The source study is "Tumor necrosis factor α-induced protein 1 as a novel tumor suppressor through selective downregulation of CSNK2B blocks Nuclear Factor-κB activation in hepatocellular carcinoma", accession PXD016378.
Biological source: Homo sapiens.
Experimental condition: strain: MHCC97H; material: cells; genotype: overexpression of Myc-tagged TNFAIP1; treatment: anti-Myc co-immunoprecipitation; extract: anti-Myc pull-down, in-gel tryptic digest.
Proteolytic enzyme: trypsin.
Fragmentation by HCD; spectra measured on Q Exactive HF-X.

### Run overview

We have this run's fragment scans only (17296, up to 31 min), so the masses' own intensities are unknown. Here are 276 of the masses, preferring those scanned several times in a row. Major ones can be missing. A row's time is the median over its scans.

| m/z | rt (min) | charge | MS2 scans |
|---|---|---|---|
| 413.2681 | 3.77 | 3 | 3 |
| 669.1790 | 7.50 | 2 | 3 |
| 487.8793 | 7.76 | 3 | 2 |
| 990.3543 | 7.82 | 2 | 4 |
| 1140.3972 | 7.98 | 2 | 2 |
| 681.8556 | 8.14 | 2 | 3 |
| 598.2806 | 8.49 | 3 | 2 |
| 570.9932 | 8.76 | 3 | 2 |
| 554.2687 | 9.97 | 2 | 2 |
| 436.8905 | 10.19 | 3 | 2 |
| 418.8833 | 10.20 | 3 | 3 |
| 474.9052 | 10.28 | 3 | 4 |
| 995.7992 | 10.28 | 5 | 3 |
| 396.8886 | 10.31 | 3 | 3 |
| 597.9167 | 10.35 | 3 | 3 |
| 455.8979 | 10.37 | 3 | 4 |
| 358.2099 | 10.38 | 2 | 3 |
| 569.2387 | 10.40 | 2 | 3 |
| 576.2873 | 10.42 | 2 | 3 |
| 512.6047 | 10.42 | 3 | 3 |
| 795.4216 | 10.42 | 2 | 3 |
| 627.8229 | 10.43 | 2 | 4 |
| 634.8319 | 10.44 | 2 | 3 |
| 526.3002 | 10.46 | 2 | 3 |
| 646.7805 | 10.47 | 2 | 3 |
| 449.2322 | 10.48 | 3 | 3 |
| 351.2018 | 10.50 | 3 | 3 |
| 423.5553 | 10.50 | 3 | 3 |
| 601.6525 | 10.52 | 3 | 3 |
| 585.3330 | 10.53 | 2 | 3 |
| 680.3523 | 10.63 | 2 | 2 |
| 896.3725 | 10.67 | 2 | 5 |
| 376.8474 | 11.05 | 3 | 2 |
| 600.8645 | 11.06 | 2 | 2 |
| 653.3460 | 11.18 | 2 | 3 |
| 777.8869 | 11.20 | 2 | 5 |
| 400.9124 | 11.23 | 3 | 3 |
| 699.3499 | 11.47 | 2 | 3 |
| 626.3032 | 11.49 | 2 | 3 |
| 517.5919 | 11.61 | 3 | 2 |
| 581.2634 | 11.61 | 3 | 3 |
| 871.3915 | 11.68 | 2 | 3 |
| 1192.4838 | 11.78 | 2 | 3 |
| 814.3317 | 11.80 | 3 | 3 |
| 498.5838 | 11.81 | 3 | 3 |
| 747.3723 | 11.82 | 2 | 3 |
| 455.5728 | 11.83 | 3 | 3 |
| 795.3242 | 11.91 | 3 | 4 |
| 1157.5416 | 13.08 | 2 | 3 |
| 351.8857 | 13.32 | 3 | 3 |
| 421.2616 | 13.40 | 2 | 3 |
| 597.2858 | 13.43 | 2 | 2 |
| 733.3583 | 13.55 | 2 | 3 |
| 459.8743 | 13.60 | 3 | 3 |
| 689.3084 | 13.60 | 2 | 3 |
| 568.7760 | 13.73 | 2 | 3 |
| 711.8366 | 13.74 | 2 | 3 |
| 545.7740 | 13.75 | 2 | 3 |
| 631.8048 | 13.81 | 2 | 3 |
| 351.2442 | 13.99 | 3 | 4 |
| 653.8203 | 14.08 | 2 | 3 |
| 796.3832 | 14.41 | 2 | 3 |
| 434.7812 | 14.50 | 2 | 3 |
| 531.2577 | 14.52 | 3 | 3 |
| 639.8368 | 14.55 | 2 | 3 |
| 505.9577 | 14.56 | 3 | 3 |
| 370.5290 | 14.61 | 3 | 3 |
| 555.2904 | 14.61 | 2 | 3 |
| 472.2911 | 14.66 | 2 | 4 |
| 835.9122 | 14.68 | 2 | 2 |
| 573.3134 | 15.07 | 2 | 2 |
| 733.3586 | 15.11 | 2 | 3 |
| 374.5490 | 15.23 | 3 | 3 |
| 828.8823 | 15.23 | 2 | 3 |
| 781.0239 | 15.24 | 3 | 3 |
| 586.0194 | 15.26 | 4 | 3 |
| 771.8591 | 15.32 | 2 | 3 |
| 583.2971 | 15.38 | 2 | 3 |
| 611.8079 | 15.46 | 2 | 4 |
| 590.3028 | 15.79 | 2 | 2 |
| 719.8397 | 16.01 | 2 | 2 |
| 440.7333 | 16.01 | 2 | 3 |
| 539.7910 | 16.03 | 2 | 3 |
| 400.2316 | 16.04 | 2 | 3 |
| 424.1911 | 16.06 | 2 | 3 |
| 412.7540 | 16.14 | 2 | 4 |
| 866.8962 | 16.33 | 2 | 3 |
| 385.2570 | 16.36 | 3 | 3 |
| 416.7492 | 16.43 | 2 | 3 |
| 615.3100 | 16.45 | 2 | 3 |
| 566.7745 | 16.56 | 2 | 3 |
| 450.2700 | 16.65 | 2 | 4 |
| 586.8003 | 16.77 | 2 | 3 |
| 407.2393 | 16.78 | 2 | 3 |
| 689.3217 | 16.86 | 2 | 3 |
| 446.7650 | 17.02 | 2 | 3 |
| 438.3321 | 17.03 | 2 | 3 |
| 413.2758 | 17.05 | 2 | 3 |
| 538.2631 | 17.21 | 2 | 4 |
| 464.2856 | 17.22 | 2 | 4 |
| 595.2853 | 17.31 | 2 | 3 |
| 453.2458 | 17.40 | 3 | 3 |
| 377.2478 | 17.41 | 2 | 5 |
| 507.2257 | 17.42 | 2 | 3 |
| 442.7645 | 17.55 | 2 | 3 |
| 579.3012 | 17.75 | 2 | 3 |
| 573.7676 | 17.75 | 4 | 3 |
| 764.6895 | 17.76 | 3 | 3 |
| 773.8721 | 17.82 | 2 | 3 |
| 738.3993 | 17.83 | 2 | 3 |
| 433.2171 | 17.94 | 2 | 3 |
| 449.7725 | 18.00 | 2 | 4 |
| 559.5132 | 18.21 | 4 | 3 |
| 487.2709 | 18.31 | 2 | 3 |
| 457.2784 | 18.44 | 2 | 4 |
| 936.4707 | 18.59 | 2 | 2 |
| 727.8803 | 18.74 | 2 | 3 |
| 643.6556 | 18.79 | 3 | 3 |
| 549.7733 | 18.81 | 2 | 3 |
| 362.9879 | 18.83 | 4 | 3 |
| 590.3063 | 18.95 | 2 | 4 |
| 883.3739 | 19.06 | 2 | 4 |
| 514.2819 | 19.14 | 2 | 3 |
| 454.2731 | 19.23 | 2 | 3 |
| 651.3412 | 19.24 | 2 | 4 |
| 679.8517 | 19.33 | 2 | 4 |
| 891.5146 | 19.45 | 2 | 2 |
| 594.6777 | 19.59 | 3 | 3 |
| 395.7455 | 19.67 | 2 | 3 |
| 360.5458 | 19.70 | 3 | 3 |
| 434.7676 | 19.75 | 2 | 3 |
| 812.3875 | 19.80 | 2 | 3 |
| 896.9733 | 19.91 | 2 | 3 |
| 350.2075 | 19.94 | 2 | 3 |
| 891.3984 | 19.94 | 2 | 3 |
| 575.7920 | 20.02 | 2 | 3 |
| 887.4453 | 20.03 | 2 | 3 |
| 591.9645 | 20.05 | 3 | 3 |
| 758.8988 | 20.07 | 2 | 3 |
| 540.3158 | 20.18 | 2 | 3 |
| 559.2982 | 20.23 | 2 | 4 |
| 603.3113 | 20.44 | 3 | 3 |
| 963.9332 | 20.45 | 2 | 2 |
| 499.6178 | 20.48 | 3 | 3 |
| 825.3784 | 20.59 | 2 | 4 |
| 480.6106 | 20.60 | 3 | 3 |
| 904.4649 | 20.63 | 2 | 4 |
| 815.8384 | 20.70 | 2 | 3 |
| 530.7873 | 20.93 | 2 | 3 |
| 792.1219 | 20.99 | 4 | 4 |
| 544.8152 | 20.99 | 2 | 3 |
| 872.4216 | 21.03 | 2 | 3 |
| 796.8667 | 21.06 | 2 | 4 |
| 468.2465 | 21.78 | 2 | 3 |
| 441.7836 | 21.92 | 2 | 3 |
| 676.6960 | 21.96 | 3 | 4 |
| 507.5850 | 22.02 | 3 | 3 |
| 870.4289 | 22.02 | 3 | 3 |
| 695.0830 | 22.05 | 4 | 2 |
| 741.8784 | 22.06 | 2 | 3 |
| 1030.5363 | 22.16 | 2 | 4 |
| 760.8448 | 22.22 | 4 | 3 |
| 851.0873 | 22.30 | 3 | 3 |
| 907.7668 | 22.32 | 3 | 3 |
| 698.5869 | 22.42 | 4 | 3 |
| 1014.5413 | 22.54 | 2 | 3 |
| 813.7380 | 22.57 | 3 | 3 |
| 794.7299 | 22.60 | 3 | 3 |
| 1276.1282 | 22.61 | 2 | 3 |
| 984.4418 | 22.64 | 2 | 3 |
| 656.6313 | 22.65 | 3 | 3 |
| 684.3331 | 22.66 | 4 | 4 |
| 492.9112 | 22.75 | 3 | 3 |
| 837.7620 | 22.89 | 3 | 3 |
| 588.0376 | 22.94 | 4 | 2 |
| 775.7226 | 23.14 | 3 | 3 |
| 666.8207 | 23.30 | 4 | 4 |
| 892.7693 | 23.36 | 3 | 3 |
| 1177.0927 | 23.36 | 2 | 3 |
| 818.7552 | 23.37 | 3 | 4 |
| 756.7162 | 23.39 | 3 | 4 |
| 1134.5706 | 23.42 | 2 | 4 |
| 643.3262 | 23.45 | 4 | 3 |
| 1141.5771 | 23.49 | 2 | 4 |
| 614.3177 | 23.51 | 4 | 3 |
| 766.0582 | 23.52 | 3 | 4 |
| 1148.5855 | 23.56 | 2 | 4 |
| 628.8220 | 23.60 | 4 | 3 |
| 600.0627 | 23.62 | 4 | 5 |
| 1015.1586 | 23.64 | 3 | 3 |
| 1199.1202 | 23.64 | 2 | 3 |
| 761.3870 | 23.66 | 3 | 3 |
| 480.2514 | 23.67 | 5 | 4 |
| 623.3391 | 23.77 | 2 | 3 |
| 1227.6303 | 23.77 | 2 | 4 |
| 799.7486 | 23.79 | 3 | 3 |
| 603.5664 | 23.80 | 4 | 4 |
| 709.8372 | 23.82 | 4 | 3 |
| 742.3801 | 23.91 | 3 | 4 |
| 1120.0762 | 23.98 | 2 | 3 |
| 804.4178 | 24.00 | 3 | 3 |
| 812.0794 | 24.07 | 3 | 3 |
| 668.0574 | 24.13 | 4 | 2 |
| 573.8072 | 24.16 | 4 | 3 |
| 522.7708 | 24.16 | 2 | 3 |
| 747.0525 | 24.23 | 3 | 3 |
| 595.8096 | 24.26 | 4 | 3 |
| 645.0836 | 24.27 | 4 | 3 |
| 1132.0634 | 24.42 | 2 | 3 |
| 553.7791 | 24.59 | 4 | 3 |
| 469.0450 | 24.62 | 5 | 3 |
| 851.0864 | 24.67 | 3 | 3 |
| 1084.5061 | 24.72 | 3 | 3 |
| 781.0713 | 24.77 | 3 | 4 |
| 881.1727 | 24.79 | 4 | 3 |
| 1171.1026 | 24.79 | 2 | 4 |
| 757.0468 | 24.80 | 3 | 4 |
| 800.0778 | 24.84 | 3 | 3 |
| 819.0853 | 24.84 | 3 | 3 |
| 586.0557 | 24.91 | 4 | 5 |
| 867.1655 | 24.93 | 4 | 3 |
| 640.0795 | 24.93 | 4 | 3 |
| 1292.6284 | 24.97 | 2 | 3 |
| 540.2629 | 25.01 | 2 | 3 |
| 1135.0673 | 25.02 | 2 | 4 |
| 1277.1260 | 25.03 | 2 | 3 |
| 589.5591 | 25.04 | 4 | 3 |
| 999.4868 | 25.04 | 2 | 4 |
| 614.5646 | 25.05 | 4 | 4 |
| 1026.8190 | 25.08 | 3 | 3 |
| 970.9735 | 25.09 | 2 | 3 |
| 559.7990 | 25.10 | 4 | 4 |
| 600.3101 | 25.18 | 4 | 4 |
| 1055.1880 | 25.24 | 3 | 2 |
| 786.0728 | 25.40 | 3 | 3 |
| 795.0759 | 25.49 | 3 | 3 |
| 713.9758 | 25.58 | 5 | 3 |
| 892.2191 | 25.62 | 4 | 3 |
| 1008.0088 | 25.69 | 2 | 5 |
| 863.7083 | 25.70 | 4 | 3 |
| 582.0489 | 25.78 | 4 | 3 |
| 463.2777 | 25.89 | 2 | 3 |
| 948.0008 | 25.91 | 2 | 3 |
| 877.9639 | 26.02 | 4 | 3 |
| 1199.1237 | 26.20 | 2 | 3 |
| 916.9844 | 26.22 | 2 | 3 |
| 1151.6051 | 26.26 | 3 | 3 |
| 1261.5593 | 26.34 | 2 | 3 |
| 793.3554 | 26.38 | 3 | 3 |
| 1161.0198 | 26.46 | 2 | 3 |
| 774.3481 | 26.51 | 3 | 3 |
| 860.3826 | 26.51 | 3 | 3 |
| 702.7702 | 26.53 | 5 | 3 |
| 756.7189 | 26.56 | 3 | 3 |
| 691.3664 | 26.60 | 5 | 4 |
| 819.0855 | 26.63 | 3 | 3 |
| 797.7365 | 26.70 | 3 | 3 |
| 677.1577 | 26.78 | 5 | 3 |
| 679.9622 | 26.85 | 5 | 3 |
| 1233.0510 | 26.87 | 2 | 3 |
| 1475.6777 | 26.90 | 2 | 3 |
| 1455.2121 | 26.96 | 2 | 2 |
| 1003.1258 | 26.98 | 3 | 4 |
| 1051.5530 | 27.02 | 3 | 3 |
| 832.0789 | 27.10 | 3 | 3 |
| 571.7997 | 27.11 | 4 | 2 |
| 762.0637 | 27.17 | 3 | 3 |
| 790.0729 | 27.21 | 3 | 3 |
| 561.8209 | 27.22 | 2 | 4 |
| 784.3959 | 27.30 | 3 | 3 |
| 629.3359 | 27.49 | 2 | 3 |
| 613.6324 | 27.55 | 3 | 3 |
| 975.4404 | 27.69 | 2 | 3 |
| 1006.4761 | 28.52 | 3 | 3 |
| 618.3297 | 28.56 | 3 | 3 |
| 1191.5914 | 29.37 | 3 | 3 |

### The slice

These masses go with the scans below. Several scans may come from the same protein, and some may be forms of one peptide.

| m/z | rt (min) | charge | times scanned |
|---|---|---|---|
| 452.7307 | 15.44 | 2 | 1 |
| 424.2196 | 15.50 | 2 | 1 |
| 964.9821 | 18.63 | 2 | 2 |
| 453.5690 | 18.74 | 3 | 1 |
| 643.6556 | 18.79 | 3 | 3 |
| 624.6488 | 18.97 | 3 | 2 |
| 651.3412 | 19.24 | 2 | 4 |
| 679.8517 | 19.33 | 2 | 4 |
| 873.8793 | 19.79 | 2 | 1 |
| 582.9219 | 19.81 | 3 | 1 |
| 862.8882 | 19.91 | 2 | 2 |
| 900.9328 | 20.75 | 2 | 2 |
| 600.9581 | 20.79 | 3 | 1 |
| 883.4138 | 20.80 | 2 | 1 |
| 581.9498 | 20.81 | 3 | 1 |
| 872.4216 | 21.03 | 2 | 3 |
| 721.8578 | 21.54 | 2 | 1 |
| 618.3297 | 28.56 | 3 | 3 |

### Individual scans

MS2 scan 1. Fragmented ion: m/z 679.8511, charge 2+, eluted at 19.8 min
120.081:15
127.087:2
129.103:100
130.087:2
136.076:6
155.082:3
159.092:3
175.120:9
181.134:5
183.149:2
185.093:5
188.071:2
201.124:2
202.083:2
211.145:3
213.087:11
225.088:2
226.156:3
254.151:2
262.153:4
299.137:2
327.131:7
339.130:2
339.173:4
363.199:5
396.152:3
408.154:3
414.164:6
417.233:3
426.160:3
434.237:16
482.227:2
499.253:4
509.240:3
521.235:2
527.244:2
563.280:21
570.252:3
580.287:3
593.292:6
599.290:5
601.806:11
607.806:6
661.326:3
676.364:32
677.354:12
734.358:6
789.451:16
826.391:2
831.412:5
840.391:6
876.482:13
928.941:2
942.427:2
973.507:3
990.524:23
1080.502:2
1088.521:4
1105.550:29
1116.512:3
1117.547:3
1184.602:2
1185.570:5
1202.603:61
What each peak is: a1 (129.10), y1 (175.12), int PD-CO (185.09), int SL (201.12), int NS (202.08), int PD (213.09), a2 (226.16), b2 (254.15), y2 (262.15), int PDN (327.13), y3 (363.20), int PDNS (414.16), y4 (434.24), int PDNSL (527.24), y5 (563.28), b5 (570.25), y11-NH3^2 (593.29), y11^2 (601.81), y6 (676.36), y7 (789.45), y8 (876.48), y9-NH3 (973.51), y9 (990.52), y10-NH3 (1088.52), y10 (1105.55), y11-NH3 (1185.57), y11 (1202.60)
Top candidate: [Carbamidomethyl]-VPDNSLLEATSR (0.85)
Source protein: BTB/POZ domain-containing adapter for CUL3-mediated RhoA degradation protein 2 (TNFAIP1, Q13829)

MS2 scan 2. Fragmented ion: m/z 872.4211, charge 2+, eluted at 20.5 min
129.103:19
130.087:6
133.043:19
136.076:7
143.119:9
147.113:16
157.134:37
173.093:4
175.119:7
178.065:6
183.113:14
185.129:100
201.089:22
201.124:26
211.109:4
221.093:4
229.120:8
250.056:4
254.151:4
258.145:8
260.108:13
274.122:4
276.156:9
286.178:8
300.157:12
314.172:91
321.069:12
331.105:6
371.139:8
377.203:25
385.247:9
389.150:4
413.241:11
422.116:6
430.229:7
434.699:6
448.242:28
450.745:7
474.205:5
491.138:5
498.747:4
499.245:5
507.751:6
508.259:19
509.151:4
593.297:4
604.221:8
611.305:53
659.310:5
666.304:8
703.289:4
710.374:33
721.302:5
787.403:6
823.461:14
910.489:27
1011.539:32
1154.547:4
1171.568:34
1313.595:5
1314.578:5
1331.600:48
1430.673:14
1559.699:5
What each peak is: y1-H2O (129.10), y1-NH3 (130.09), immonium C(cam) (133.04), immonium Y (136.08), y1 (147.11), a2 (157.13), int AT (173.09), int SI-H2O (183.11), b2 (185.13), int AE (201.09), int SI (201.12), int EV-H2O (211.11), int EV (229.12), y2-H2O (258.15), int VC[Carbamidomethyl] (260.11), y2 (276.16), a3 (286.18), int AEV (300.16), b3 (314.17), int C[Carbamidomethyl]C[Carbamidomethyl] (321.07), int EVC[Carbamidomethyl]-H2O (371.14), y3 (377.20), a4 (385.25), int EVC[Carbamidomethyl] (389.15), b4 (413.24), int C[Carbamidomethyl]C[Carbamidomethyl]T (422.12), y4-H2O (430.23), y4 (448.24), int C[Carbamidomethyl]C[Carbamidomethyl]TS (509.15), y5-H2O (593.30), y5 (611.31), y11^2 (666.30), y6 (710.37), y7 (823.46), y8 (910.49), y9 (1011.54), y10-NH3 (1154.55), y10 (1171.57), y11-H2O (1313.60), y11-NH3 (1314.58), y11 (1331.60), y12 (1430.67), y13 (1559.70)
Top candidate: IAEVC[Carbamidomethyl]C[Carbamidomethyl]TSIVYATEK (0.50) / LAEVC[Carbamidomethyl]C[Carbamidomethyl]TSIVYATEK (0.50)
Source protein: BTB/POZ domain-containing adapter for CUL3-mediated RhoA degradation protein 2 (TNFAIP1, Q13829) (or a close relative)

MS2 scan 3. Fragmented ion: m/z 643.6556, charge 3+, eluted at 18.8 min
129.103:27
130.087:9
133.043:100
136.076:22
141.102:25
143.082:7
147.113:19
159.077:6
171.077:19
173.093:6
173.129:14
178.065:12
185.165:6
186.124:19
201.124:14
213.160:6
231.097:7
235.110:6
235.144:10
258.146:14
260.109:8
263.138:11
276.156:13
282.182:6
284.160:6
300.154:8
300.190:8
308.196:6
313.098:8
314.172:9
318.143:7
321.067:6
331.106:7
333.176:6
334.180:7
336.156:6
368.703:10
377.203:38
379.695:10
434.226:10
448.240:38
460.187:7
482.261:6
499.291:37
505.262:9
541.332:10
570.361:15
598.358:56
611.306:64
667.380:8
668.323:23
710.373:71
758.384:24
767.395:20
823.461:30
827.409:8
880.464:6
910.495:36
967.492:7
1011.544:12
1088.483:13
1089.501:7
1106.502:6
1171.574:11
What each peak is: y1-H2O (129.10), y1-NH3 (130.09), immonium C(cam) (133.04), immonium Y (136.08), b2-H2O^2 (141.10), y1 (147.11), int AT (173.09), int SI-CO (173.13), int IV-CO (185.17), b1 (186.12), int SI (201.12), int IV (213.16), int TE (231.10), int YA (235.11), int VY-CO (235.14), y2-H2O (258.15), int VC[Carbamidomethyl] (260.11), int VY (263.14), y2 (276.16), b2-NH3 (282.18), int AEV (300.15), int IAE (314.17), int C[Carbamidomethyl]C[Carbamidomethyl] (321.07), int VYA (334.18), int YAT (336.16), y3 (377.20), b6^2 (379.70), y4 (448.24), int AEVC[Carbamidomethyl] (460.19), b4-NH3 (482.26), b4 (499.29), a5 (570.36), b5 (598.36), y5 (611.31), y6 (710.37), b6 (758.38), y7 (823.46), b14^2 (827.41), y8 (910.50), y9 (1011.54), b9-H2O (1088.48), b9 (1106.50), y10 (1171.57)
Top candidate: [Carbamidomethyl]-KIAEVC[Carbamidomethyl]C[Carbamidomethyl]TSIVYATEK (0.45) / [Carbamidomethyl]-KLAEVC[Carbamidomethyl]C[Carbamidomethyl]TSIVYATEK (0.45)
Source protein: BTB/POZ domain-containing adapter for CUL3-mediated RhoA degradation protein 2 (TNFAIP1, Q13829) (or a close relative)

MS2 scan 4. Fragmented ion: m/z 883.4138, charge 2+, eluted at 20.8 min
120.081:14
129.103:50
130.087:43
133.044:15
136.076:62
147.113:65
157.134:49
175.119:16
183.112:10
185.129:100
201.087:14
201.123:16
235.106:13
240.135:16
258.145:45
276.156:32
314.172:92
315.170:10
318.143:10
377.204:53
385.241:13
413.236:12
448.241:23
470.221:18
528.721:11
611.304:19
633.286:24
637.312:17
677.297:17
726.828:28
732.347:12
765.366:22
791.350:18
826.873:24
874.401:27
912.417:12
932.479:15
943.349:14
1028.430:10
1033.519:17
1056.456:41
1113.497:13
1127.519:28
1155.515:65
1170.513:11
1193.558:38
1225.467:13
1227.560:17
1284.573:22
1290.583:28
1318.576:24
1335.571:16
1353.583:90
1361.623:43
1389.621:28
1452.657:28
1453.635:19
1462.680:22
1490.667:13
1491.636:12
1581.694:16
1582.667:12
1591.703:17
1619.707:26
What each peak is: none
Top candidate: no peptide assigned

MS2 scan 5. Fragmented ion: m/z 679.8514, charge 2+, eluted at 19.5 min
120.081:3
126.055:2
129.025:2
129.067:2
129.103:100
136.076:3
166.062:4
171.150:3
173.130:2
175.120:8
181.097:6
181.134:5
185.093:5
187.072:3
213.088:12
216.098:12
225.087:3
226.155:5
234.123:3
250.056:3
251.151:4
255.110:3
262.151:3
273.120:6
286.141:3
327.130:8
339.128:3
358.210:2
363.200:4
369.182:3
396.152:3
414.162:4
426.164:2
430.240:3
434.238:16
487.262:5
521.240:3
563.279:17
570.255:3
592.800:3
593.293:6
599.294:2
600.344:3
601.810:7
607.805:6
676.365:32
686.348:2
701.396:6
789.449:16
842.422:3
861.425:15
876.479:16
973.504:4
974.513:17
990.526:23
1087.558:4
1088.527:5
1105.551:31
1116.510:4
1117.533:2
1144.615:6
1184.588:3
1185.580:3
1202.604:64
Same precursor as scan 1 and at about the same time. The peaks in common include scan 1's y5, y6, y7, y8, y9, y10, y11 and y11^2.
What each peak is: a1 (129.10), y1 (175.12), int PD-CO (185.09), int PD (213.09), a2 (226.16), y2 (262.15), int PDN (327.13), y3 (363.20), b3 (369.18), int PDNS (414.16), y4 (434.24), y5 (563.28), b5 (570.26), y11-H2O^2 (592.80), y11-NH3^2 (593.29), y11^2 (601.81), y6 (676.37), y7 (789.45), y8 (876.48), y9-NH3 (973.50), y9 (990.53), y10-NH3 (1088.53), y10 (1105.55), b11 (1184.59), y11-NH3 (1185.58), y11 (1202.60)
Top candidate: [Carbamidomethyl]-VPDNSLLEATSR (0.85)
Source protein: BTB/POZ domain-containing adapter for CUL3-mediated RhoA degradation protein 2 (TNFAIP1, Q13829)

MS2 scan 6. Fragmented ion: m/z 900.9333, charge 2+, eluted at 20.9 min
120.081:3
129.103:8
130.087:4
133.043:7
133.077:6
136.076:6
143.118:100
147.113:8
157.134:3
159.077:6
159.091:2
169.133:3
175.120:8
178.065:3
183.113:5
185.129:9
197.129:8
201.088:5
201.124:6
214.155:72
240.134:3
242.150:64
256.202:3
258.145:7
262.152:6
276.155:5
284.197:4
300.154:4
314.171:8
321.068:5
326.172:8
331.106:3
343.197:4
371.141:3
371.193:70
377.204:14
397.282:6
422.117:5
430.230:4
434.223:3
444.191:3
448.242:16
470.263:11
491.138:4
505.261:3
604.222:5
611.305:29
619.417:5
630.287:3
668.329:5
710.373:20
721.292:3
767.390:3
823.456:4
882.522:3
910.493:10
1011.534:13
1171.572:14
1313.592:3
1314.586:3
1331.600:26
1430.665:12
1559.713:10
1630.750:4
What each peak is: y1-H2O (129.10), y1-NH3 (130.09), immonium C(cam) (133.04), immonium Y (136.08), a1 (143.12), y1 (147.11), int SI-H2O (183.11), int AE (201.09), int SI (201.12), a2 (214.16), b2 (242.15), y2-H2O (258.15), y2 (276.16), int AEV (300.15), int C[Carbamidomethyl]C[Carbamidomethyl] (321.07), a3 (343.20), b3 (371.19), y3 (377.20), int C[Carbamidomethyl]C[Carbamidomethyl]T (422.12), y4-H2O (430.23), y4 (448.24), b4 (470.26), y5 (611.31), b5 (630.29), y6 (710.37), y7 (823.46), y8 (910.49), y9 (1011.53), y10 (1171.57), y11-H2O (1313.59), y11-NH3 (1314.59), y11 (1331.60), y12 (1430.67), y13 (1559.71), y14 (1630.75)
Top candidate: [Carbamidomethyl]-IAEVC[Carbamidomethyl]C[Carbamidomethyl]TSIVYATEK (0.45) / [Carbamidomethyl]-LAEVC[Carbamidomethyl]C[Carbamidomethyl]TSIVYATEK (0.45)
Source protein: BTB/POZ domain-containing adapter for CUL3-mediated RhoA degradation protein 2 (TNFAIP1, Q13829) (or a close relative)

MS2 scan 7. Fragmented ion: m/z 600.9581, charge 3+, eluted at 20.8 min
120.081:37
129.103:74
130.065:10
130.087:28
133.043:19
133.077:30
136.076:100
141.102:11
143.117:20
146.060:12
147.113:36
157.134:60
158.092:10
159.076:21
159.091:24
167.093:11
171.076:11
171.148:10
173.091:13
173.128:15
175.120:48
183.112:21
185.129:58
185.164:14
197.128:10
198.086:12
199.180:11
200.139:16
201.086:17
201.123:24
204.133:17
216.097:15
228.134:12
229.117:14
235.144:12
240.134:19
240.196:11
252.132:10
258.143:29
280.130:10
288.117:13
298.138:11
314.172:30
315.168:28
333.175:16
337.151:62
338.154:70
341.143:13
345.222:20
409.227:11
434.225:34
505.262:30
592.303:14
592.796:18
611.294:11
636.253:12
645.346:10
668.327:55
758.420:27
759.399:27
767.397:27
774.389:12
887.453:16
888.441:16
What each peak is: y1-H2O (129.10), y1-NH3 (130.09), immonium C(cam) (133.04), immonium Y (136.08), y1 (147.11), a2 (157.13), y2^2 (167.09), b2 (185.13), b3 (314.17), y2-H2O (315.17), y2 (333.18), y3 (434.23), y4 (505.26), y5 (668.33), y6 (767.40)
Top candidate: IAEVC[Carbamidomethyl]C[Carbamidomethyl]TSIVYATE[Carbamidomethyl]K (0.35) / LAEVC[Carbamidomethyl]C[Carbamidomethyl]TSIVYATE[Carbamidomethyl]K (0.35)
Source protein: BTB/POZ domain-containing adapter for CUL3-mediated RhoA degradation protein 2 (TNFAIP1, Q13829) (or a close relative), if the peptide is right

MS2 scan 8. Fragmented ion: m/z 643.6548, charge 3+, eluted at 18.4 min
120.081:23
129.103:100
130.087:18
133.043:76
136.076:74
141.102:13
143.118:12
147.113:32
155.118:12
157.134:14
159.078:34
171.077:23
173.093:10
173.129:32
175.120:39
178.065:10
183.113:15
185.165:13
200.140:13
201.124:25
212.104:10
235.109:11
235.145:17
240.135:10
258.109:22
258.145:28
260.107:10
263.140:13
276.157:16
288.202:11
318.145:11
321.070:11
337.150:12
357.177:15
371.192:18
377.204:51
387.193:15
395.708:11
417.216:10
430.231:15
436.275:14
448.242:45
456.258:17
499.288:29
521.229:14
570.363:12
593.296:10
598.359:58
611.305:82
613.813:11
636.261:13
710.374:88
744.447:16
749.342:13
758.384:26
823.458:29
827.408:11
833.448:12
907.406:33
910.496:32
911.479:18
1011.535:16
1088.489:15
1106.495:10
What each peak is: y1-H2O (129.10), y1-NH3 (130.09), immonium C(cam) (133.04), immonium Y (136.08), y1 (147.11), int AT (173.09), int SI-CO (173.13), int SI-H2O (183.11), int SI (201.12), int YA (235.11), int VY-CO (235.15), int AE[Carbamidomethyl] (258.11), y2-H2O (258.15), int VC[Carbamidomethyl] (260.11), int VY (263.14), y2 (276.16), int C[Carbamidomethyl]C[Carbamidomethyl] (321.07), int AE[Carbamidomethyl]V (357.18), int IAE[Carbamidomethyl] (371.19), y3 (377.20), y4-H2O (430.23), y4 (448.24), b4 (499.29), a5 (570.36), y5-H2O (593.30), b5 (598.36), y5 (611.31), y6 (710.37), b6 (758.38), y7 (823.46), b14^2 (827.41), y8 (910.50), y9 (1011.54), b9-H2O (1088.49), b9 (1106.50)
Top candidate: KIAE[Carbamidomethyl]VC[Carbamidomethyl]C[Carbamidomethyl]TSIVYATEK (0.30) / KLAE[Carbamidomethyl]VC[Carbamidomethyl]C[Carbamidomethyl]TSIVYATEK (0.30) / [Carbamidomethyl]-KIAEVC[Carbamidomethyl]C[Carbamidomethyl]TSIVYATEK (0.05)
Source protein: BTB/POZ domain-containing adapter for CUL3-mediated RhoA degradation protein 2 (TNFAIP1, Q13829) (or a close relative), if the peptide is right

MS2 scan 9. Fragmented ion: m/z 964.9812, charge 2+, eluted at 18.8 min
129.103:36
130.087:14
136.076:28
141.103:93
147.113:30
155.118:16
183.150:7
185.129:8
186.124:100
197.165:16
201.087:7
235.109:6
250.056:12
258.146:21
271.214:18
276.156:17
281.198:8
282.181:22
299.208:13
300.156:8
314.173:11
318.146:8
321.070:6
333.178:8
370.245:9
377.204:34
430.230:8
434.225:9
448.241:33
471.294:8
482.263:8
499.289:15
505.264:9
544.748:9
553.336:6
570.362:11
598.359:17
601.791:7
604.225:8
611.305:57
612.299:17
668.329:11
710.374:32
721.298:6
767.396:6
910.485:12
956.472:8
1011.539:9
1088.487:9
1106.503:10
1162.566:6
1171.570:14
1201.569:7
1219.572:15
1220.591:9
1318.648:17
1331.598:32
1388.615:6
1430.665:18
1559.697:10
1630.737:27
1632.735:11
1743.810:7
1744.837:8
What each peak is: y1-H2O (129.10), y1-NH3 (130.09), immonium Y (136.08), y1 (147.11), int IA (185.13), b1 (186.12), int AE (201.09), int YA (235.11), y2-H2O (258.15), a2 (271.21), y2 (276.16), b2-H2O (281.20), b2-NH3 (282.18), b2 (299.21), int AEV (300.16), int IAE (314.17), int C[Carbamidomethyl]C[Carbamidomethyl] (321.07), b3 (370.25), y3 (377.20), y4-H2O (430.23), y4 (448.24), a4 (471.29), b4-NH3 (482.26), b4 (499.29), b9-H2O^2 (544.75), a5 (570.36), b5 (598.36), y5 (611.31), y6 (710.37), y8 (910.49), precursor-NH3^2 (956.47), y9 (1011.54), b9-H2O (1088.49), b9 (1106.50), y10 (1171.57), b10-H2O (1201.57), b10 (1219.57), b11 (1318.65), y11 (1331.60), y12 (1430.67), y13 (1559.70), y14 (1630.74)
Top candidate: [Carbamidomethyl]-KIAEVC[Carbamidomethyl]C[Carbamidomethyl]TSIVYATEK (0.40) / [Carbamidomethyl]-KLAEVC[Carbamidomethyl]C[Carbamidomethyl]TSIVYATEK (0.40)
Source protein: BTB/POZ domain-containing adapter for CUL3-mediated RhoA degradation protein 2 (TNFAIP1, Q13829) (or a close relative)

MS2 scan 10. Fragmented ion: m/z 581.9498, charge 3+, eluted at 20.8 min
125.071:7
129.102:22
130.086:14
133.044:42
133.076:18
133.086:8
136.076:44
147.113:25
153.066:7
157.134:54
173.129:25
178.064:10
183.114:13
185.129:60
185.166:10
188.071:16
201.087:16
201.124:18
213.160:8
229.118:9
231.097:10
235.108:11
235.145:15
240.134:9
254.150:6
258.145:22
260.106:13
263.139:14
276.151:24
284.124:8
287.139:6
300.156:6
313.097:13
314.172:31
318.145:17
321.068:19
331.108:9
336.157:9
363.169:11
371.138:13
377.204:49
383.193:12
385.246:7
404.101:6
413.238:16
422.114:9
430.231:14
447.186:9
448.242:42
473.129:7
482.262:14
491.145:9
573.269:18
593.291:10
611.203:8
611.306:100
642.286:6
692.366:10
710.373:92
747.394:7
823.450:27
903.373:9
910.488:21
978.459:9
What each peak is: y1-H2O (129.10), y1-NH3 (130.09), immonium C(cam) (133.04), immonium Y (136.08), y1 (147.11), a2 (157.13), int SI-CO (173.13), int SI-H2O (183.11), b2 (185.13), int IV-CO (185.17), int AE (201.09), int SI (201.12), int IV (213.16), int EV (229.12), int TE (231.10), int YA (235.11), int VY-CO (235.15), y2-H2O (258.15), int VC[Carbamidomethyl] (260.11), int VY (263.14), y2 (276.15), int AEV (300.16), b3 (314.17), int YAT-H2O (318.15), int C[Carbamidomethyl]C[Carbamidomethyl] (321.07), int YAT (336.16), y3 (377.20), a4 (385.25), b4 (413.24), int C[Carbamidomethyl]C[Carbamidomethyl]T (422.11), y4-H2O (430.23), y4 (448.24), b5 (573.27), y5-H2O (593.29), y5 (611.31), y6-H2O (692.37), y6 (710.37), y7 (823.45), b8-H2O (903.37), y8 (910.49)
Top candidate: IAEVC[Carbamidomethyl]C[Carbamidomethyl]TSIVYATEK (0.50) / LAEVC[Carbamidomethyl]C[Carbamidomethyl]TSIVYATEK (0.50)
Source protein: BTB/POZ domain-containing adapter for CUL3-mediated RhoA degradation protein 2 (TNFAIP1, Q13829) (or a close relative)

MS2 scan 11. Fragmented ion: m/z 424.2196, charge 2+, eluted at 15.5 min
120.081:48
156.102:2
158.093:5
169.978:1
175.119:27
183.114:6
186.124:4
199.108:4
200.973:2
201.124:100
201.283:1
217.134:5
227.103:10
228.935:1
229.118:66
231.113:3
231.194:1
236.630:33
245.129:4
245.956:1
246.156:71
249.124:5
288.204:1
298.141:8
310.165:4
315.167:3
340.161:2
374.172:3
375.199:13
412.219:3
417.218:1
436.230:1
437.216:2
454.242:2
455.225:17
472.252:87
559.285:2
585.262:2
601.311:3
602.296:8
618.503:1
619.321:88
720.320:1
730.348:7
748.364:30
What each peak is: immonium F (120.08), y1-NH3 (158.09), y1 (175.12), int PE-CO (199.11), a2 (201.12), int FP-CO (217.13), int PE (227.10), b2 (229.12), y4^2 (236.63), int FP (245.13), y2 (246.16), int PEA (298.14), y5^2 (310.17), int EFP (374.17), y3 (375.20), y4-H2O (454.24), b4-H2O (455.23), y4 (472.25), y5-H2O (601.31), y5-NH3 (602.30), y5 (619.32), y6-H2O (730.35), y6 (748.36)
Top candidate: VEFPEAR (0.99)
Source protein: BTB/POZ domain-containing adapter for CUL3-mediated RhoA degradation protein 2 (TNFAIP1, Q13829) (or a close relative)

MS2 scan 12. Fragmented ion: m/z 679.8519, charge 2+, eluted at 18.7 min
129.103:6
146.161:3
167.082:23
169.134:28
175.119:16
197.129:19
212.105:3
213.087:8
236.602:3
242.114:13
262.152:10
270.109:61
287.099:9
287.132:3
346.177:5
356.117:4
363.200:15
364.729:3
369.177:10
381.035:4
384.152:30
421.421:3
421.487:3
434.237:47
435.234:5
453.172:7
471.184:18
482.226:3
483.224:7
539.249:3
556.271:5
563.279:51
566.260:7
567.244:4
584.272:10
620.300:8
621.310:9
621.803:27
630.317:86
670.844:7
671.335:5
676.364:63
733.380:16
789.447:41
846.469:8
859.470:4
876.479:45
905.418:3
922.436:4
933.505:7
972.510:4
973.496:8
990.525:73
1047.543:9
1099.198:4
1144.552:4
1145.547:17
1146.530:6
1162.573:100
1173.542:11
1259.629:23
Same precursor as scan 5. A modification may sit on another residue here, which would move the fragments between the two sites. Shared peaks include that scan's y2, y3, y4, y5, y6, y7, y8 and y9.
What each peak is: a2 (169.13), y1 (175.12), b2 (197.13), int PD[Carbamidomethyl]-CO (242.11), y2 (262.15), int PD[Carbamidomethyl] (270.11), int D[Carbamidomethyl]N (287.10), y3-NH3 (346.18), y3 (363.20), b3 (369.18), int PD[Carbamidomethyl]N (384.15), y4 (434.24), int PD[Carbamidomethyl]NS (471.18), b4 (483.22), y5 (563.28), int PD[Carbamidomethyl]NSL (584.27), y11-H2O^2 (621.31), y11-NH3^2 (621.80), y11^2 (630.32), precursor-H2O^2 (670.84), precursor-NH3^2 (671.34), y6 (676.36), y7 (789.45), y8 (876.48), y9-H2O (972.51), y9-NH3 (973.50), y9 (990.53), y10-H2O (1144.55), y10-NH3 (1145.55), y10 (1162.57), y11 (1259.63)
Top candidate: VPD[Carbamidomethyl]NSLLEATSR (0.90)
Source protein: BTB/POZ domain-containing adapter for CUL3-mediated RhoA degradation protein 2 (TNFAIP1, Q13829)

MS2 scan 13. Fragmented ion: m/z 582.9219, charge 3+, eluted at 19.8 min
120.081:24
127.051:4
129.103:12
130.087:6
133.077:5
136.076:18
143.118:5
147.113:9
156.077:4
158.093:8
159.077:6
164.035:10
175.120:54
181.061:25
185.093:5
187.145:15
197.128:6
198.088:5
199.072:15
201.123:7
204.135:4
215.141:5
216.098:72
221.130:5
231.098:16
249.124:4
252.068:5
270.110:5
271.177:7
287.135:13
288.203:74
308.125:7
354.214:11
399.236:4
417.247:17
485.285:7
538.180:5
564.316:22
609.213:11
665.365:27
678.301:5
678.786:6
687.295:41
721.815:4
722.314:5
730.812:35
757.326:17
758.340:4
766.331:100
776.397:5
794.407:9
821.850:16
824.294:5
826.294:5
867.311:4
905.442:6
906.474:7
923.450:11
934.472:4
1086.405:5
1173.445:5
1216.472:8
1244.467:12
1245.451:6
What each peak is: immonium F (120.08), y1-NH3 (158.09), int AS (159.08), y1 (175.12), int SP (185.09), b2-H2O (198.09), b2-NH3 (199.07), b2 (216.10), int TF-CO (221.13), int ET (231.10), int TF (249.12), b3-NH3 (270.11), y2-NH3 (271.18), b3 (287.14), y2 (288.20), y3-H2O (399.24), y3 (417.25), y4 (564.32), y5 (665.37), y11-NH3^2 (678.79), b7 (687.30), y12-H2O^2 (721.82), y12-H2O^2 iso1 (722.31), y12^2 (730.81), y13-H2O^2 (757.33), y13^2 (766.33), y6-H2O (776.40), y6 (794.41), y14-NH3^2 (821.85), y7-H2O (905.44), y7 (923.45)
Top candidate: SQASPSEDEETFELR with a sodium ion in place of a proton (+21.982 Da); the site is not settled (0.90)
Source protein: BTB/POZ domain-containing adapter for CUL3-mediated RhoA degradation protein 2 (TNFAIP1, Q13829)

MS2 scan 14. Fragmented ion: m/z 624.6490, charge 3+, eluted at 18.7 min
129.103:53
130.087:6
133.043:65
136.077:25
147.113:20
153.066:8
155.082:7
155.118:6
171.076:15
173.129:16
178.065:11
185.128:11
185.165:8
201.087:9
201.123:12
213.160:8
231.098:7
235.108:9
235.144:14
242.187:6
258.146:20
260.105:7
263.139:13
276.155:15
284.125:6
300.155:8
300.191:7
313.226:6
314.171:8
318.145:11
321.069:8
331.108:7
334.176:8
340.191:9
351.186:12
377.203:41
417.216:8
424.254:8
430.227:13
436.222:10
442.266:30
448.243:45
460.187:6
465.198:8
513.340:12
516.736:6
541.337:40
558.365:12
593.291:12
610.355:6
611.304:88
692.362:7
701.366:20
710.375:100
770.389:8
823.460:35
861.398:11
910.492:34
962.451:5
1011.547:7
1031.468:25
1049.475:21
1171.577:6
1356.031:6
What each peak is: y1-H2O (129.10), y1-NH3 (130.09), immonium C(cam) (133.04), immonium Y (136.08), y1 (147.11), int SI-CO (173.13), int IA (185.13), int IV-CO (185.17), int AE (201.09), int SI (201.12), int IV (213.16), int TE (231.10), int YA (235.11), int VY-CO (235.14), b2 (242.19), y2-H2O (258.15), int VC[Carbamidomethyl] (260.11), int VY (263.14), y2 (276.16), int AEV (300.16), int SIV (300.19), b3 (313.23), int IAE (314.17), int C[Carbamidomethyl]C[Carbamidomethyl] (321.07), int VYA (334.18), b6^2 (351.19), y3 (377.20), b4-H2O (424.25), y4-H2O (430.23), b4 (442.27), y4 (448.24), int AEVC[Carbamidomethyl] (460.19), int YATE (465.20), a5 (513.34), b9-NH3^2 (516.74), b5 (541.34), y5-H2O (593.29), y5 (611.30), y6-H2O (692.36), b6 (701.37), y6 (710.38), y7 (823.46), b7 (861.40), y8 (910.49), b8 (962.45), y9 (1011.55), b9-H2O (1031.47), b9 (1049.48), y10 (1171.58)
Top candidate: KIAEVC[Carbamidomethyl]C[Carbamidomethyl]TSIVYATEK (0.50) / KLAEVC[Carbamidomethyl]C[Carbamidomethyl]TSIVYATEK (0.50)
Source protein: BTB/POZ domain-containing adapter for CUL3-mediated RhoA degradation protein 2 (TNFAIP1, Q13829) (or a close relative)

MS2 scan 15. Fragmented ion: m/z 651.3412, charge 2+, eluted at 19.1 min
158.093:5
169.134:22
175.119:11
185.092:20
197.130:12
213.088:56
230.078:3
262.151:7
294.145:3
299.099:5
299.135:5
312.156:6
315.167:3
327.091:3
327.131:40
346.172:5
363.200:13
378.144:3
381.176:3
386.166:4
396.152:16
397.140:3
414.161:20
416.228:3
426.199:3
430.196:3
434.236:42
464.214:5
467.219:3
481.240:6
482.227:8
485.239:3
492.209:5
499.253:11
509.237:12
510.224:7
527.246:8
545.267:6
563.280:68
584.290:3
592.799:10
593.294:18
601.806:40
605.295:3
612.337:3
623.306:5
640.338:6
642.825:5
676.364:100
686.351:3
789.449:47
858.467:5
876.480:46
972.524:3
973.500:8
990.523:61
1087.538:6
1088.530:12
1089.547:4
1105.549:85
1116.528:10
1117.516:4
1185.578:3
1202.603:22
Relative to scan 1, the neutral mass is about 57.02 Da lighter. Recurring here: that scan's y5, y6, y7, y8, y9, y10, y11 and y11^2. Moved by the same mass: scan 1's b2 to 197.13.
What each peak is: y1-NH3 (158.09), a2 (169.13), y1 (175.12), int PD-CO (185.09), b2 (197.13), int PD (213.09), int DN (230.08), y2 (262.15), b3-H2O (294.15), b3 (312.16), int NSL (315.17), int PDN (327.13), y3-NH3 (346.17), y3 (363.20), int PDNS (414.16), y4-H2O (416.23), b4 (426.20), int DNSL (430.20), y4 (434.24), int PDNSL (527.25), y5-H2O (545.27), y5 (563.28), y11-H2O^2 (592.80), y11-NH3^2 (593.29), y11^2 (601.81), precursor-NH3^2 (642.83), y6 (676.36), y7 (789.45), y8-H2O (858.47), y8 (876.48), y9-NH3 (973.50), y9 (990.52), y10-H2O (1087.54), y10-NH3 (1088.53), y10 (1105.55), y11-NH3 (1185.58), y11 (1202.60)
Top candidate: VPDNSLLEATSR (0.99)
Source protein: BTB/POZ domain-containing adapter for CUL3-mediated RhoA degradation protein 2 (TNFAIP1, Q13829)

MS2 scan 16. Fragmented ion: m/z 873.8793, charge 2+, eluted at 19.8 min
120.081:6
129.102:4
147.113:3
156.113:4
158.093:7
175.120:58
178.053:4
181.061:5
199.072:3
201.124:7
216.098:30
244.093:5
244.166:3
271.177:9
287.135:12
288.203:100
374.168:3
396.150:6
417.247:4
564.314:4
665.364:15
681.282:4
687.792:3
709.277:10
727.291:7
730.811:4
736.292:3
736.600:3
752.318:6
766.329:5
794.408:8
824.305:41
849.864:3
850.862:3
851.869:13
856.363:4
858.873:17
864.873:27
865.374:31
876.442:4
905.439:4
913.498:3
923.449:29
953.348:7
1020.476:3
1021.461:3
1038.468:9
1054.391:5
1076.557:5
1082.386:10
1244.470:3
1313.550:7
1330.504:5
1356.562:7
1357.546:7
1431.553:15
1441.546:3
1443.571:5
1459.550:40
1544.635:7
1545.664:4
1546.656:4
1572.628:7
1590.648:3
The same neutral mass as scan 13, at another charge and at about the same time. A modification may sit on another residue here, which would move the fragments between the two sites. The peaks in common include that scan's y2, y3, y4, y5, y6, y7, y12^2 and y13^2.
What each peak is: immonium F (120.08), y1-NH3 (158.09), y1 (175.12), b2-NH3 (199.07), b2 (216.10), y2-NH3 (271.18), b3 (287.14), y2 (288.20), b4 (374.17), y3 (417.25), y4 (564.31), y5 (665.36), a7 (681.28), b7 (709.28), y12^2 (730.81), y13^2 (766.33), y6 (794.41), b8 (824.31), precursor-H2O^2 (864.87), precursor-H2O^2 iso1 (865.37), y7-H2O (905.44), y7 (923.45), b9 (953.35), y8 (1038.47), a10 (1054.39), b10 (1082.39), b12 (1330.50), y11-NH3 (1356.56), a13 (1431.55), b13-H2O (1441.55), b13 (1459.55), a14 (1544.64), b14 (1572.63)
Top candidate: SQASPSEDEETFELR, carrying a sodium ion in place of a proton (+21.982 Da) at an undetermined site (0.90)
Source protein: BTB/POZ domain-containing adapter for CUL3-mediated RhoA degradation protein 2 (TNFAIP1, Q13829)

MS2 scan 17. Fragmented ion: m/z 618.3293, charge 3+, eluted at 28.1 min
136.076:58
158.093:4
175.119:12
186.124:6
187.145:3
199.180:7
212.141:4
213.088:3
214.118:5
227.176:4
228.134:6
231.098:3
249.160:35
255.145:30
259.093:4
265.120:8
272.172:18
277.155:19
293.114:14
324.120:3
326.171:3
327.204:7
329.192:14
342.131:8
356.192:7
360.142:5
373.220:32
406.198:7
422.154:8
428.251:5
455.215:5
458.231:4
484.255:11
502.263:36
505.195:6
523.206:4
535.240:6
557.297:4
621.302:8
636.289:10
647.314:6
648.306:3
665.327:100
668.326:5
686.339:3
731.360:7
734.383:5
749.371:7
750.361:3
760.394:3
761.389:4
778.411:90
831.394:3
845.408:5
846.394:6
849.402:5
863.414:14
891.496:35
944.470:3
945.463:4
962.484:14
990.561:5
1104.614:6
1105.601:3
What each peak is: immonium Y (136.08), y1-NH3 (158.09), y1 (175.12), int NV-CO (186.12), int LL-CO (199.18), int ET-H2O (213.09), int NV (214.12), int LL (227.18), int LN (228.13), int ET (231.10), a2 (249.16), y2-NH3 (255.15), int EE (259.09), int YE-CO (265.12), y2 (272.17), b2 (277.16), int YE (293.11), int LNV (327.20), int EET-H2O (342.13), y3-NH3 (356.19), int EET (360.14), y3 (373.22), b3 (406.20), int YEE (422.15), int TLNV (428.25), y4-H2O (484.26), y4 (502.26), int YEET (523.21), b4 (535.24), b5 (636.29), y5-H2O (647.31), y5-NH3 (648.31), y5 (665.33), b6-H2O (731.36), b6 (749.37), y6-H2O (760.39), y6-NH3 (761.39), y6 (778.41), b7-H2O (845.41), b7-NH3 (846.39), b7 (863.41), y7 (891.50), b8-H2O (944.47), b8-NH3 (945.46), b8 (962.48), y8 (990.56), y9 (1104.61)
Top candidate: IYEETLNVLLYETPR (0.99)
Source protein: BTB/POZ domain-containing adapter for CUL3-mediated RhoA degradation protein 2 (TNFAIP1, Q13829)

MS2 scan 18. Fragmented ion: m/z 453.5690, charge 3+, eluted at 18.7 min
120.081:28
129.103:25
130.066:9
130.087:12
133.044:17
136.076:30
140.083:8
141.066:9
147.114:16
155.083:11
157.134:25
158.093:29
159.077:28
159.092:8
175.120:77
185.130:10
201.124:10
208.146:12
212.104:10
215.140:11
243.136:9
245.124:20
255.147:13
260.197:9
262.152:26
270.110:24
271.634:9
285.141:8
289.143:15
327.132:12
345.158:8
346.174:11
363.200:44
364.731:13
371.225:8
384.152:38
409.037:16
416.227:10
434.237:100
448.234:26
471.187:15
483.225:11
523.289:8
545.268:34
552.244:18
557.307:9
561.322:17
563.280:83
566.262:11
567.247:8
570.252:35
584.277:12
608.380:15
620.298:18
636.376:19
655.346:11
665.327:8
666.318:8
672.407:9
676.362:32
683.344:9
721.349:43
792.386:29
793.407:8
Same neutral mass as scan 1, in a different charge state. The peaks in common include scan 1's b5, y1, y2, y3, y4, y5 and y6.
What each peak is: a1 (129.10), y1-NH3 (158.09), y1 (175.12), int SL (201.12), int LE-CO (215.14), int LE (243.14), y2-NH3 (245.12), y2 (262.15), int PDN (327.13), y3-NH3 (346.17), y3 (363.20), y4-H2O (416.23), y4 (434.24), b4 (483.23), y5-H2O (545.27), b5-H2O (552.24), y5 (563.28), b5 (570.25), a6 (655.35), b6-H2O (665.33), y6 (676.36), b6 (683.34)
Top candidate: [Carbamidomethyl]-VPDNSLLEATSR (0.65) / VPD[Carbamidomethyl]NSLLEATSR (0.10)
Source protein: BTB/POZ domain-containing adapter for CUL3-mediated RhoA degradation protein 2 (TNFAIP1, Q13829), if the peptide is right

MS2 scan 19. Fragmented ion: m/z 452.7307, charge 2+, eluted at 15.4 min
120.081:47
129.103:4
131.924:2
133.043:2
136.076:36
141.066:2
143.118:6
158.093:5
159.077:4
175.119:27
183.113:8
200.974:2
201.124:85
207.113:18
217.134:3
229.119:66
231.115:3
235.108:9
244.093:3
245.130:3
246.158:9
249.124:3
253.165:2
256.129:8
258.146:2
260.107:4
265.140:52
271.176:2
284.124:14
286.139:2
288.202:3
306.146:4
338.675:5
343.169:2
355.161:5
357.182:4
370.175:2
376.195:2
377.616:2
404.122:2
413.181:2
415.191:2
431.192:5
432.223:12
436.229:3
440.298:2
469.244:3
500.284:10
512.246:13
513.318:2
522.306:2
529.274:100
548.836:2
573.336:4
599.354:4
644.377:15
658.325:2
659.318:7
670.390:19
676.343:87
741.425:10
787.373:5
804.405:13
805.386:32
Relative to scan 11, the neutral mass is about 57.02 Da heavier. The peaks in common include scan 11's b2, y1 and y2. Moved by the same mass, divided by the ion's charge: scan 11's y3 to 432.22, y4 to 529.27, y4^2 to 265.14, y5 to 676.34, y5^2 to 338.68.
What each peak is: immonium F (120.08), y1-NH3 (158.09), y1 (175.12), a2 (201.12), int FP-CO (217.13), b2 (229.12), int FP (245.13), y2 (246.16), int PE[Carbamidomethyl]-CO (256.13), y4^2 (265.14), int PE[Carbamidomethyl] (284.12), y5^2 (338.68), int PE[Carbamidomethyl]A (355.16), int FPE[Carbamidomethyl]-H2O (413.18), y3-NH3 (415.19), int FPE[Carbamidomethyl] (431.19), y3 (432.22), y4-NH3 (512.25), y4 (529.27), y5-NH3 (659.32), y5 (676.34), y6-H2O (787.37), y6 (805.39)
Top candidate: VEFPE[Carbamidomethyl]AR (0.90)
Source protein: BTB/POZ domain-containing adapter for CUL3-mediated RhoA degradation protein 2 (TNFAIP1, Q13829) (or a close relative)

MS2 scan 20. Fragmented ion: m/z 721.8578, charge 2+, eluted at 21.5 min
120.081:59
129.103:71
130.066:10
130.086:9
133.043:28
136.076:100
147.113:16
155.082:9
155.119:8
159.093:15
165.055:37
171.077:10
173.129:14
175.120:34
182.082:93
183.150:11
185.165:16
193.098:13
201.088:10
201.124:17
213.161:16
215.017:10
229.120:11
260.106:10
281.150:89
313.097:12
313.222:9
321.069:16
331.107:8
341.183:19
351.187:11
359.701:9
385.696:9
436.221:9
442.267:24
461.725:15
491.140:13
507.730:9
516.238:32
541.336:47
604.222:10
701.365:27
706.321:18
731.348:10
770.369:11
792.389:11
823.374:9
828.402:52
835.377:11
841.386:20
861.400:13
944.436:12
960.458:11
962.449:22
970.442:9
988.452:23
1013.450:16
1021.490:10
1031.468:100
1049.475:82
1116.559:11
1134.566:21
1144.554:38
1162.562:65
What each peak is: immonium C(cam) (133.04), immonium Y (136.08), int SI-CO (173.13), y1 (182.08), int IV-CO (185.17), int AE (201.09), int SI (201.12), int IV (213.16), int EV (229.12), int VC[Carbamidomethyl] (260.11), y2 (281.15), b3 (313.22), int C[Carbamidomethyl]C[Carbamidomethyl] (321.07), b6^2 (351.19), b4 (442.27), b9-H2O^2 (516.24), b5 (541.34), b6 (701.37), b7 (861.40), b8-H2O (944.44), b8 (962.45), b9-H2O (1031.47), b9 (1049.48), a10 (1134.57), b10-H2O (1144.55), b10 (1162.56)
Top candidate: KIAEVC[Carbamidomethyl]C[Carbamidomethyl]TSIVY (0.50) / KLAEVC[Carbamidomethyl]C[Carbamidomethyl]TSIVY (0.50)
Source protein: BTB/POZ domain-containing adapter for CUL3-mediated RhoA degradation protein 2 (TNFAIP1, Q13829) (or a close relative)

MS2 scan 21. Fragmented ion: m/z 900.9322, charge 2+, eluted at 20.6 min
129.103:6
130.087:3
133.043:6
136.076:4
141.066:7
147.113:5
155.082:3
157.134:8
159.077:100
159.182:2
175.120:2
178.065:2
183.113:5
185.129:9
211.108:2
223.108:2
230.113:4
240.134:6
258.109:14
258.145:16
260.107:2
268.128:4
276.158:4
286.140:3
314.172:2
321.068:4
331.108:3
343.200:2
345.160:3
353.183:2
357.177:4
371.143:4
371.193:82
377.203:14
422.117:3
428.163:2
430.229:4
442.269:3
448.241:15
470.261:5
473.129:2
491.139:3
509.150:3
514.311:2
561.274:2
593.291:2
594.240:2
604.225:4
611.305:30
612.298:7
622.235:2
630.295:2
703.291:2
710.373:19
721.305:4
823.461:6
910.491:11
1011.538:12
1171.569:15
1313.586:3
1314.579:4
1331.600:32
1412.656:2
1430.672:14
What each peak is: y1-H2O (129.10), y1-NH3 (130.09), immonium C(cam) (133.04), immonium Y (136.08), y1 (147.11), a2 (157.13), b2 (185.13), int AE[Carbamidomethyl]-CO (230.11), int AE[Carbamidomethyl] (258.11), y2-H2O (258.15), int VC[Carbamidomethyl] (260.11), int E[Carbamidomethyl]V-H2O (268.13), y2 (276.16), int E[Carbamidomethyl]V (286.14), int C[Carbamidomethyl]C[Carbamidomethyl] (321.07), a3 (343.20), b3-H2O (353.18), int AE[Carbamidomethyl]V (357.18), b3 (371.19), y3 (377.20), int C[Carbamidomethyl]C[Carbamidomethyl]T (422.12), y4-H2O (430.23), a4 (442.27), y4 (448.24), b4 (470.26), int C[Carbamidomethyl]C[Carbamidomethyl]TS (509.15), y5-H2O (593.29), y5 (611.31), b5 (630.30), y6 (710.37), y7 (823.46), y8 (910.49), y9 (1011.54), y10 (1171.57), y11-H2O (1313.59), y11-NH3 (1314.58), y11 (1331.60), y12-H2O (1412.66), y12 (1430.67)
Top candidate: IAE[Carbamidomethyl]VC[Carbamidomethyl]C[Carbamidomethyl]TSIVYATEK (0.45) / LAE[Carbamidomethyl]VC[Carbamidomethyl]C[Carbamidomethyl]TSIVYATEK (0.45)
Source protein: BTB/POZ domain-containing adapter for CUL3-mediated RhoA degradation protein 2 (TNFAIP1, Q13829) (or a close relative)

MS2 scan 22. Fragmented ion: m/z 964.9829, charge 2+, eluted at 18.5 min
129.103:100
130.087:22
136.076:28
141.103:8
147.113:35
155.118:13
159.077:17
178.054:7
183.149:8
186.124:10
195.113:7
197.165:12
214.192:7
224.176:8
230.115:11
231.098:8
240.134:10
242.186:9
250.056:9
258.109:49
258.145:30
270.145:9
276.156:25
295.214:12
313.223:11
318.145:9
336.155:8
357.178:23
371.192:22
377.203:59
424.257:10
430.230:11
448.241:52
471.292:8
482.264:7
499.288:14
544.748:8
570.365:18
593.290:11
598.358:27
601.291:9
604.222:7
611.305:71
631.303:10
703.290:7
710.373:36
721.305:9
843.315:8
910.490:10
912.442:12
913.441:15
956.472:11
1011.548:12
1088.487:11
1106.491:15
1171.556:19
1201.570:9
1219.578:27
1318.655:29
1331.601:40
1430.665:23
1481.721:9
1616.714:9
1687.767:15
What each peak is: y1-H2O (129.10), y1-NH3 (130.09), immonium Y (136.08), y1 (147.11), a2 (214.19), b2-H2O (224.18), int AE[Carbamidomethyl]-CO (230.12), int TE (231.10), b2 (242.19), int AE[Carbamidomethyl] (258.11), y2-H2O (258.15), y2 (276.16), b3-H2O (295.21), b3 (313.22), int YAT-H2O (318.15), int YAT (336.16), int AE[Carbamidomethyl]V (357.18), int IAE[Carbamidomethyl] (371.19), y3 (377.20), y4-H2O (430.23), y4 (448.24), a4 (471.29), b4-NH3 (482.26), b4 (499.29), b9-H2O^2 (544.75), a5 (570.37), y5-H2O (593.29), b5 (598.36), b10-H2O^2 (601.29), y5 (611.31), y6 (710.37), y8 (910.49), precursor-NH3^2 (956.47), y9 (1011.55), b9-H2O (1088.49), b9 (1106.49), y10 (1171.56), b10-H2O (1201.57), b10 (1219.58), b11 (1318.66), y11 (1331.60), y12 (1430.67), b12 (1481.72), y13 (1616.71), y14 (1687.77)
Top candidate: KIAE[Carbamidomethyl]VC[Carbamidomethyl]C[Carbamidomethyl]TSIVYATEK (0.45) / KLAE[Carbamidomethyl]VC[Carbamidomethyl]C[Carbamidomethyl]TSIVYATEK (0.45)
Source protein: BTB/POZ domain-containing adapter for CUL3-mediated RhoA degradation protein 2 (TNFAIP1, Q13829) (or a close relative)

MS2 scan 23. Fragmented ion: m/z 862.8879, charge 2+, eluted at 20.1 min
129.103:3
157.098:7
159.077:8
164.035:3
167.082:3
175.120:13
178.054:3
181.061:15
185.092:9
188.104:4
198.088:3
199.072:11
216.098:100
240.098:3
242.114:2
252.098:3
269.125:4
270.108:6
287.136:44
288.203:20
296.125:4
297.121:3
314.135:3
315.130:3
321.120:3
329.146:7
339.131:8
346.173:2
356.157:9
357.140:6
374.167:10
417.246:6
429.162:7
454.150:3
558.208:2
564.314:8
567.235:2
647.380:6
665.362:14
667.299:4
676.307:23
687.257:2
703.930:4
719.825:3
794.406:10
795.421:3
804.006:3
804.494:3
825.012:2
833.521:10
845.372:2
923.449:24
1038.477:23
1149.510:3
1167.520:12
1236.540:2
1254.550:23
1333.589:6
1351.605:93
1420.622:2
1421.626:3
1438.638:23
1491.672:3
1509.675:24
Relative to scan 13, the neutral mass is about 21.98 Da lighter. Shared peaks include that scan's b3, y1, y2, y3, y4, y5, y6 and y7. Moved by the same mass, divided by the ion's charge: scan 13's y12^2 to 719.83.
What each peak is: int SP-CO (157.10), int AS (159.08), int SP-H2O (167.08), y1 (175.12), int SP (185.09), a2 (188.10), b2-H2O (198.09), b2-NH3 (199.07), b2 (216.10), b3-H2O (269.13), b3-NH3 (270.11), b3 (287.14), y2 (288.20), int PSE-H2O (296.13), int PSE (314.14), a4 (346.17), b4-H2O (356.16), b4-NH3 (357.14), b4 (374.17), y3 (417.25), int PSED (429.16), int PSEDE (558.21), y4 (564.31), y5 (665.36), y11-H2O^2 (667.30), y11^2 (676.31), y12^2 (719.83), y6 (794.41), y7 (923.45), y8 (1038.48), y9-H2O (1149.51), y9 (1167.52), y10-H2O (1236.54), y10 (1254.55), y11-H2O (1333.59), y11 (1351.61), y12-H2O (1420.62), y12-H2O iso1 (1421.63), y12 (1438.64), y13-H2O (1491.67), y13 (1509.68)
Top candidate: SQASPSEDEETFELR (0.99)
Source protein: BTB/POZ domain-containing adapter for CUL3-mediated RhoA degradation protein 2 (TNFAIP1, Q13829)

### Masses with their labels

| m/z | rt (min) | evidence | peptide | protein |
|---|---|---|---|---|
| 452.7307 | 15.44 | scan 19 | VEFPE[Carbamidomethyl]AR | TNFAIP1 (or a close relative) |
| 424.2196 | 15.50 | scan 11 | VEFPEAR | TNFAIP1 (or a close relative) |
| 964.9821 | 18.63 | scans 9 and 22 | KIAE[Carbamidomethyl]VC[Carbamidomethyl]C[Carbamidomethyl]TSIVYATEK (I or L uncertain) | TNFAIP1 (or a close relative) |
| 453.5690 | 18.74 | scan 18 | [Carbamidomethyl]-VPDNSLLEATSR (uncertain) | TNFAIP1, if the peptide is right |
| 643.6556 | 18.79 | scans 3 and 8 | [Carbamidomethyl]-KIAEVC[Carbamidomethyl]C[Carbamidomethyl]TSIVYATEK (I or L uncertain) | TNFAIP1 (or a close relative) |
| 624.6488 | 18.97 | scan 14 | KIAEVC[Carbamidomethyl]C[Carbamidomethyl]TSIVYATEK (I or L uncertain) | TNFAIP1 (or a close relative) |
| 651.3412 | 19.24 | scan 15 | VPDNSLLEATSR | TNFAIP1 |
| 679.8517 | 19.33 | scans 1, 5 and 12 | VPD[Carbamidomethyl]NSLLEATSR | TNFAIP1 |
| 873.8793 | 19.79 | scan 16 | SQASPSEDEETFELR with a sodium ion in place of a proton (+21.982 Da) (unlocalised) | TNFAIP1 |
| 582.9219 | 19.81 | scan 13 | SQASPSEDEETFELR and a sodium ion in place of a proton (+21.982 Da), position not fixed by the fragments | TNFAIP1 |
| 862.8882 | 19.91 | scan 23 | SQASPSEDEETFELR | TNFAIP1 |
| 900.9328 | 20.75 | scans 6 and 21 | [Carbamidomethyl]-IAEVC[Carbamidomethyl]C[Carbamidomethyl]TSIVYATEK (I or L uncertain) | TNFAIP1 (or a close relative) |
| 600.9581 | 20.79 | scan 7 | IAEVC[Carbamidomethyl]C[Carbamidomethyl]TSIVYATE[Carbamidomethyl]K (only a guess) | TNFAIP1 (or a close relative), if the peptide is right |
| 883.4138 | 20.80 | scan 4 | unknown | - |
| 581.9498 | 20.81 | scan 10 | IAEVC[Carbamidomethyl]C[Carbamidomethyl]TSIVYATEK (I or L uncertain) | TNFAIP1 (or a close relative) |
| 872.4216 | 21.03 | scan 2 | IAEVC[Carbamidomethyl]C[Carbamidomethyl]TSIVYATEK (I or L uncertain) | TNFAIP1 (or a close relative) |
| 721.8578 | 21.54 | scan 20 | KIAEVC[Carbamidomethyl]C[Carbamidomethyl]TSIVY (I or L uncertain) | TNFAIP1 (or a close relative) |
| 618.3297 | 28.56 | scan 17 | IYEETLNVLLYETPR | TNFAIP1 |

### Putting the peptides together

- Scans 1, 2, 3, 5, 6, 9, 10, 11, 12, 13, 14, 15, 16, 17, 19, 20, 21, 22 and 23: 7 peptides of BTB/POZ domain-containing adapter for CUL3-mediated RhoA degradation protein 2 (TNFAIP1, Q13829). These scans cover residues 219-234, 239-272 and 275-289 of its 316 residues. 4 of the peptides could also come from a close relative. Scans 7, 8 and 18 may belong here too.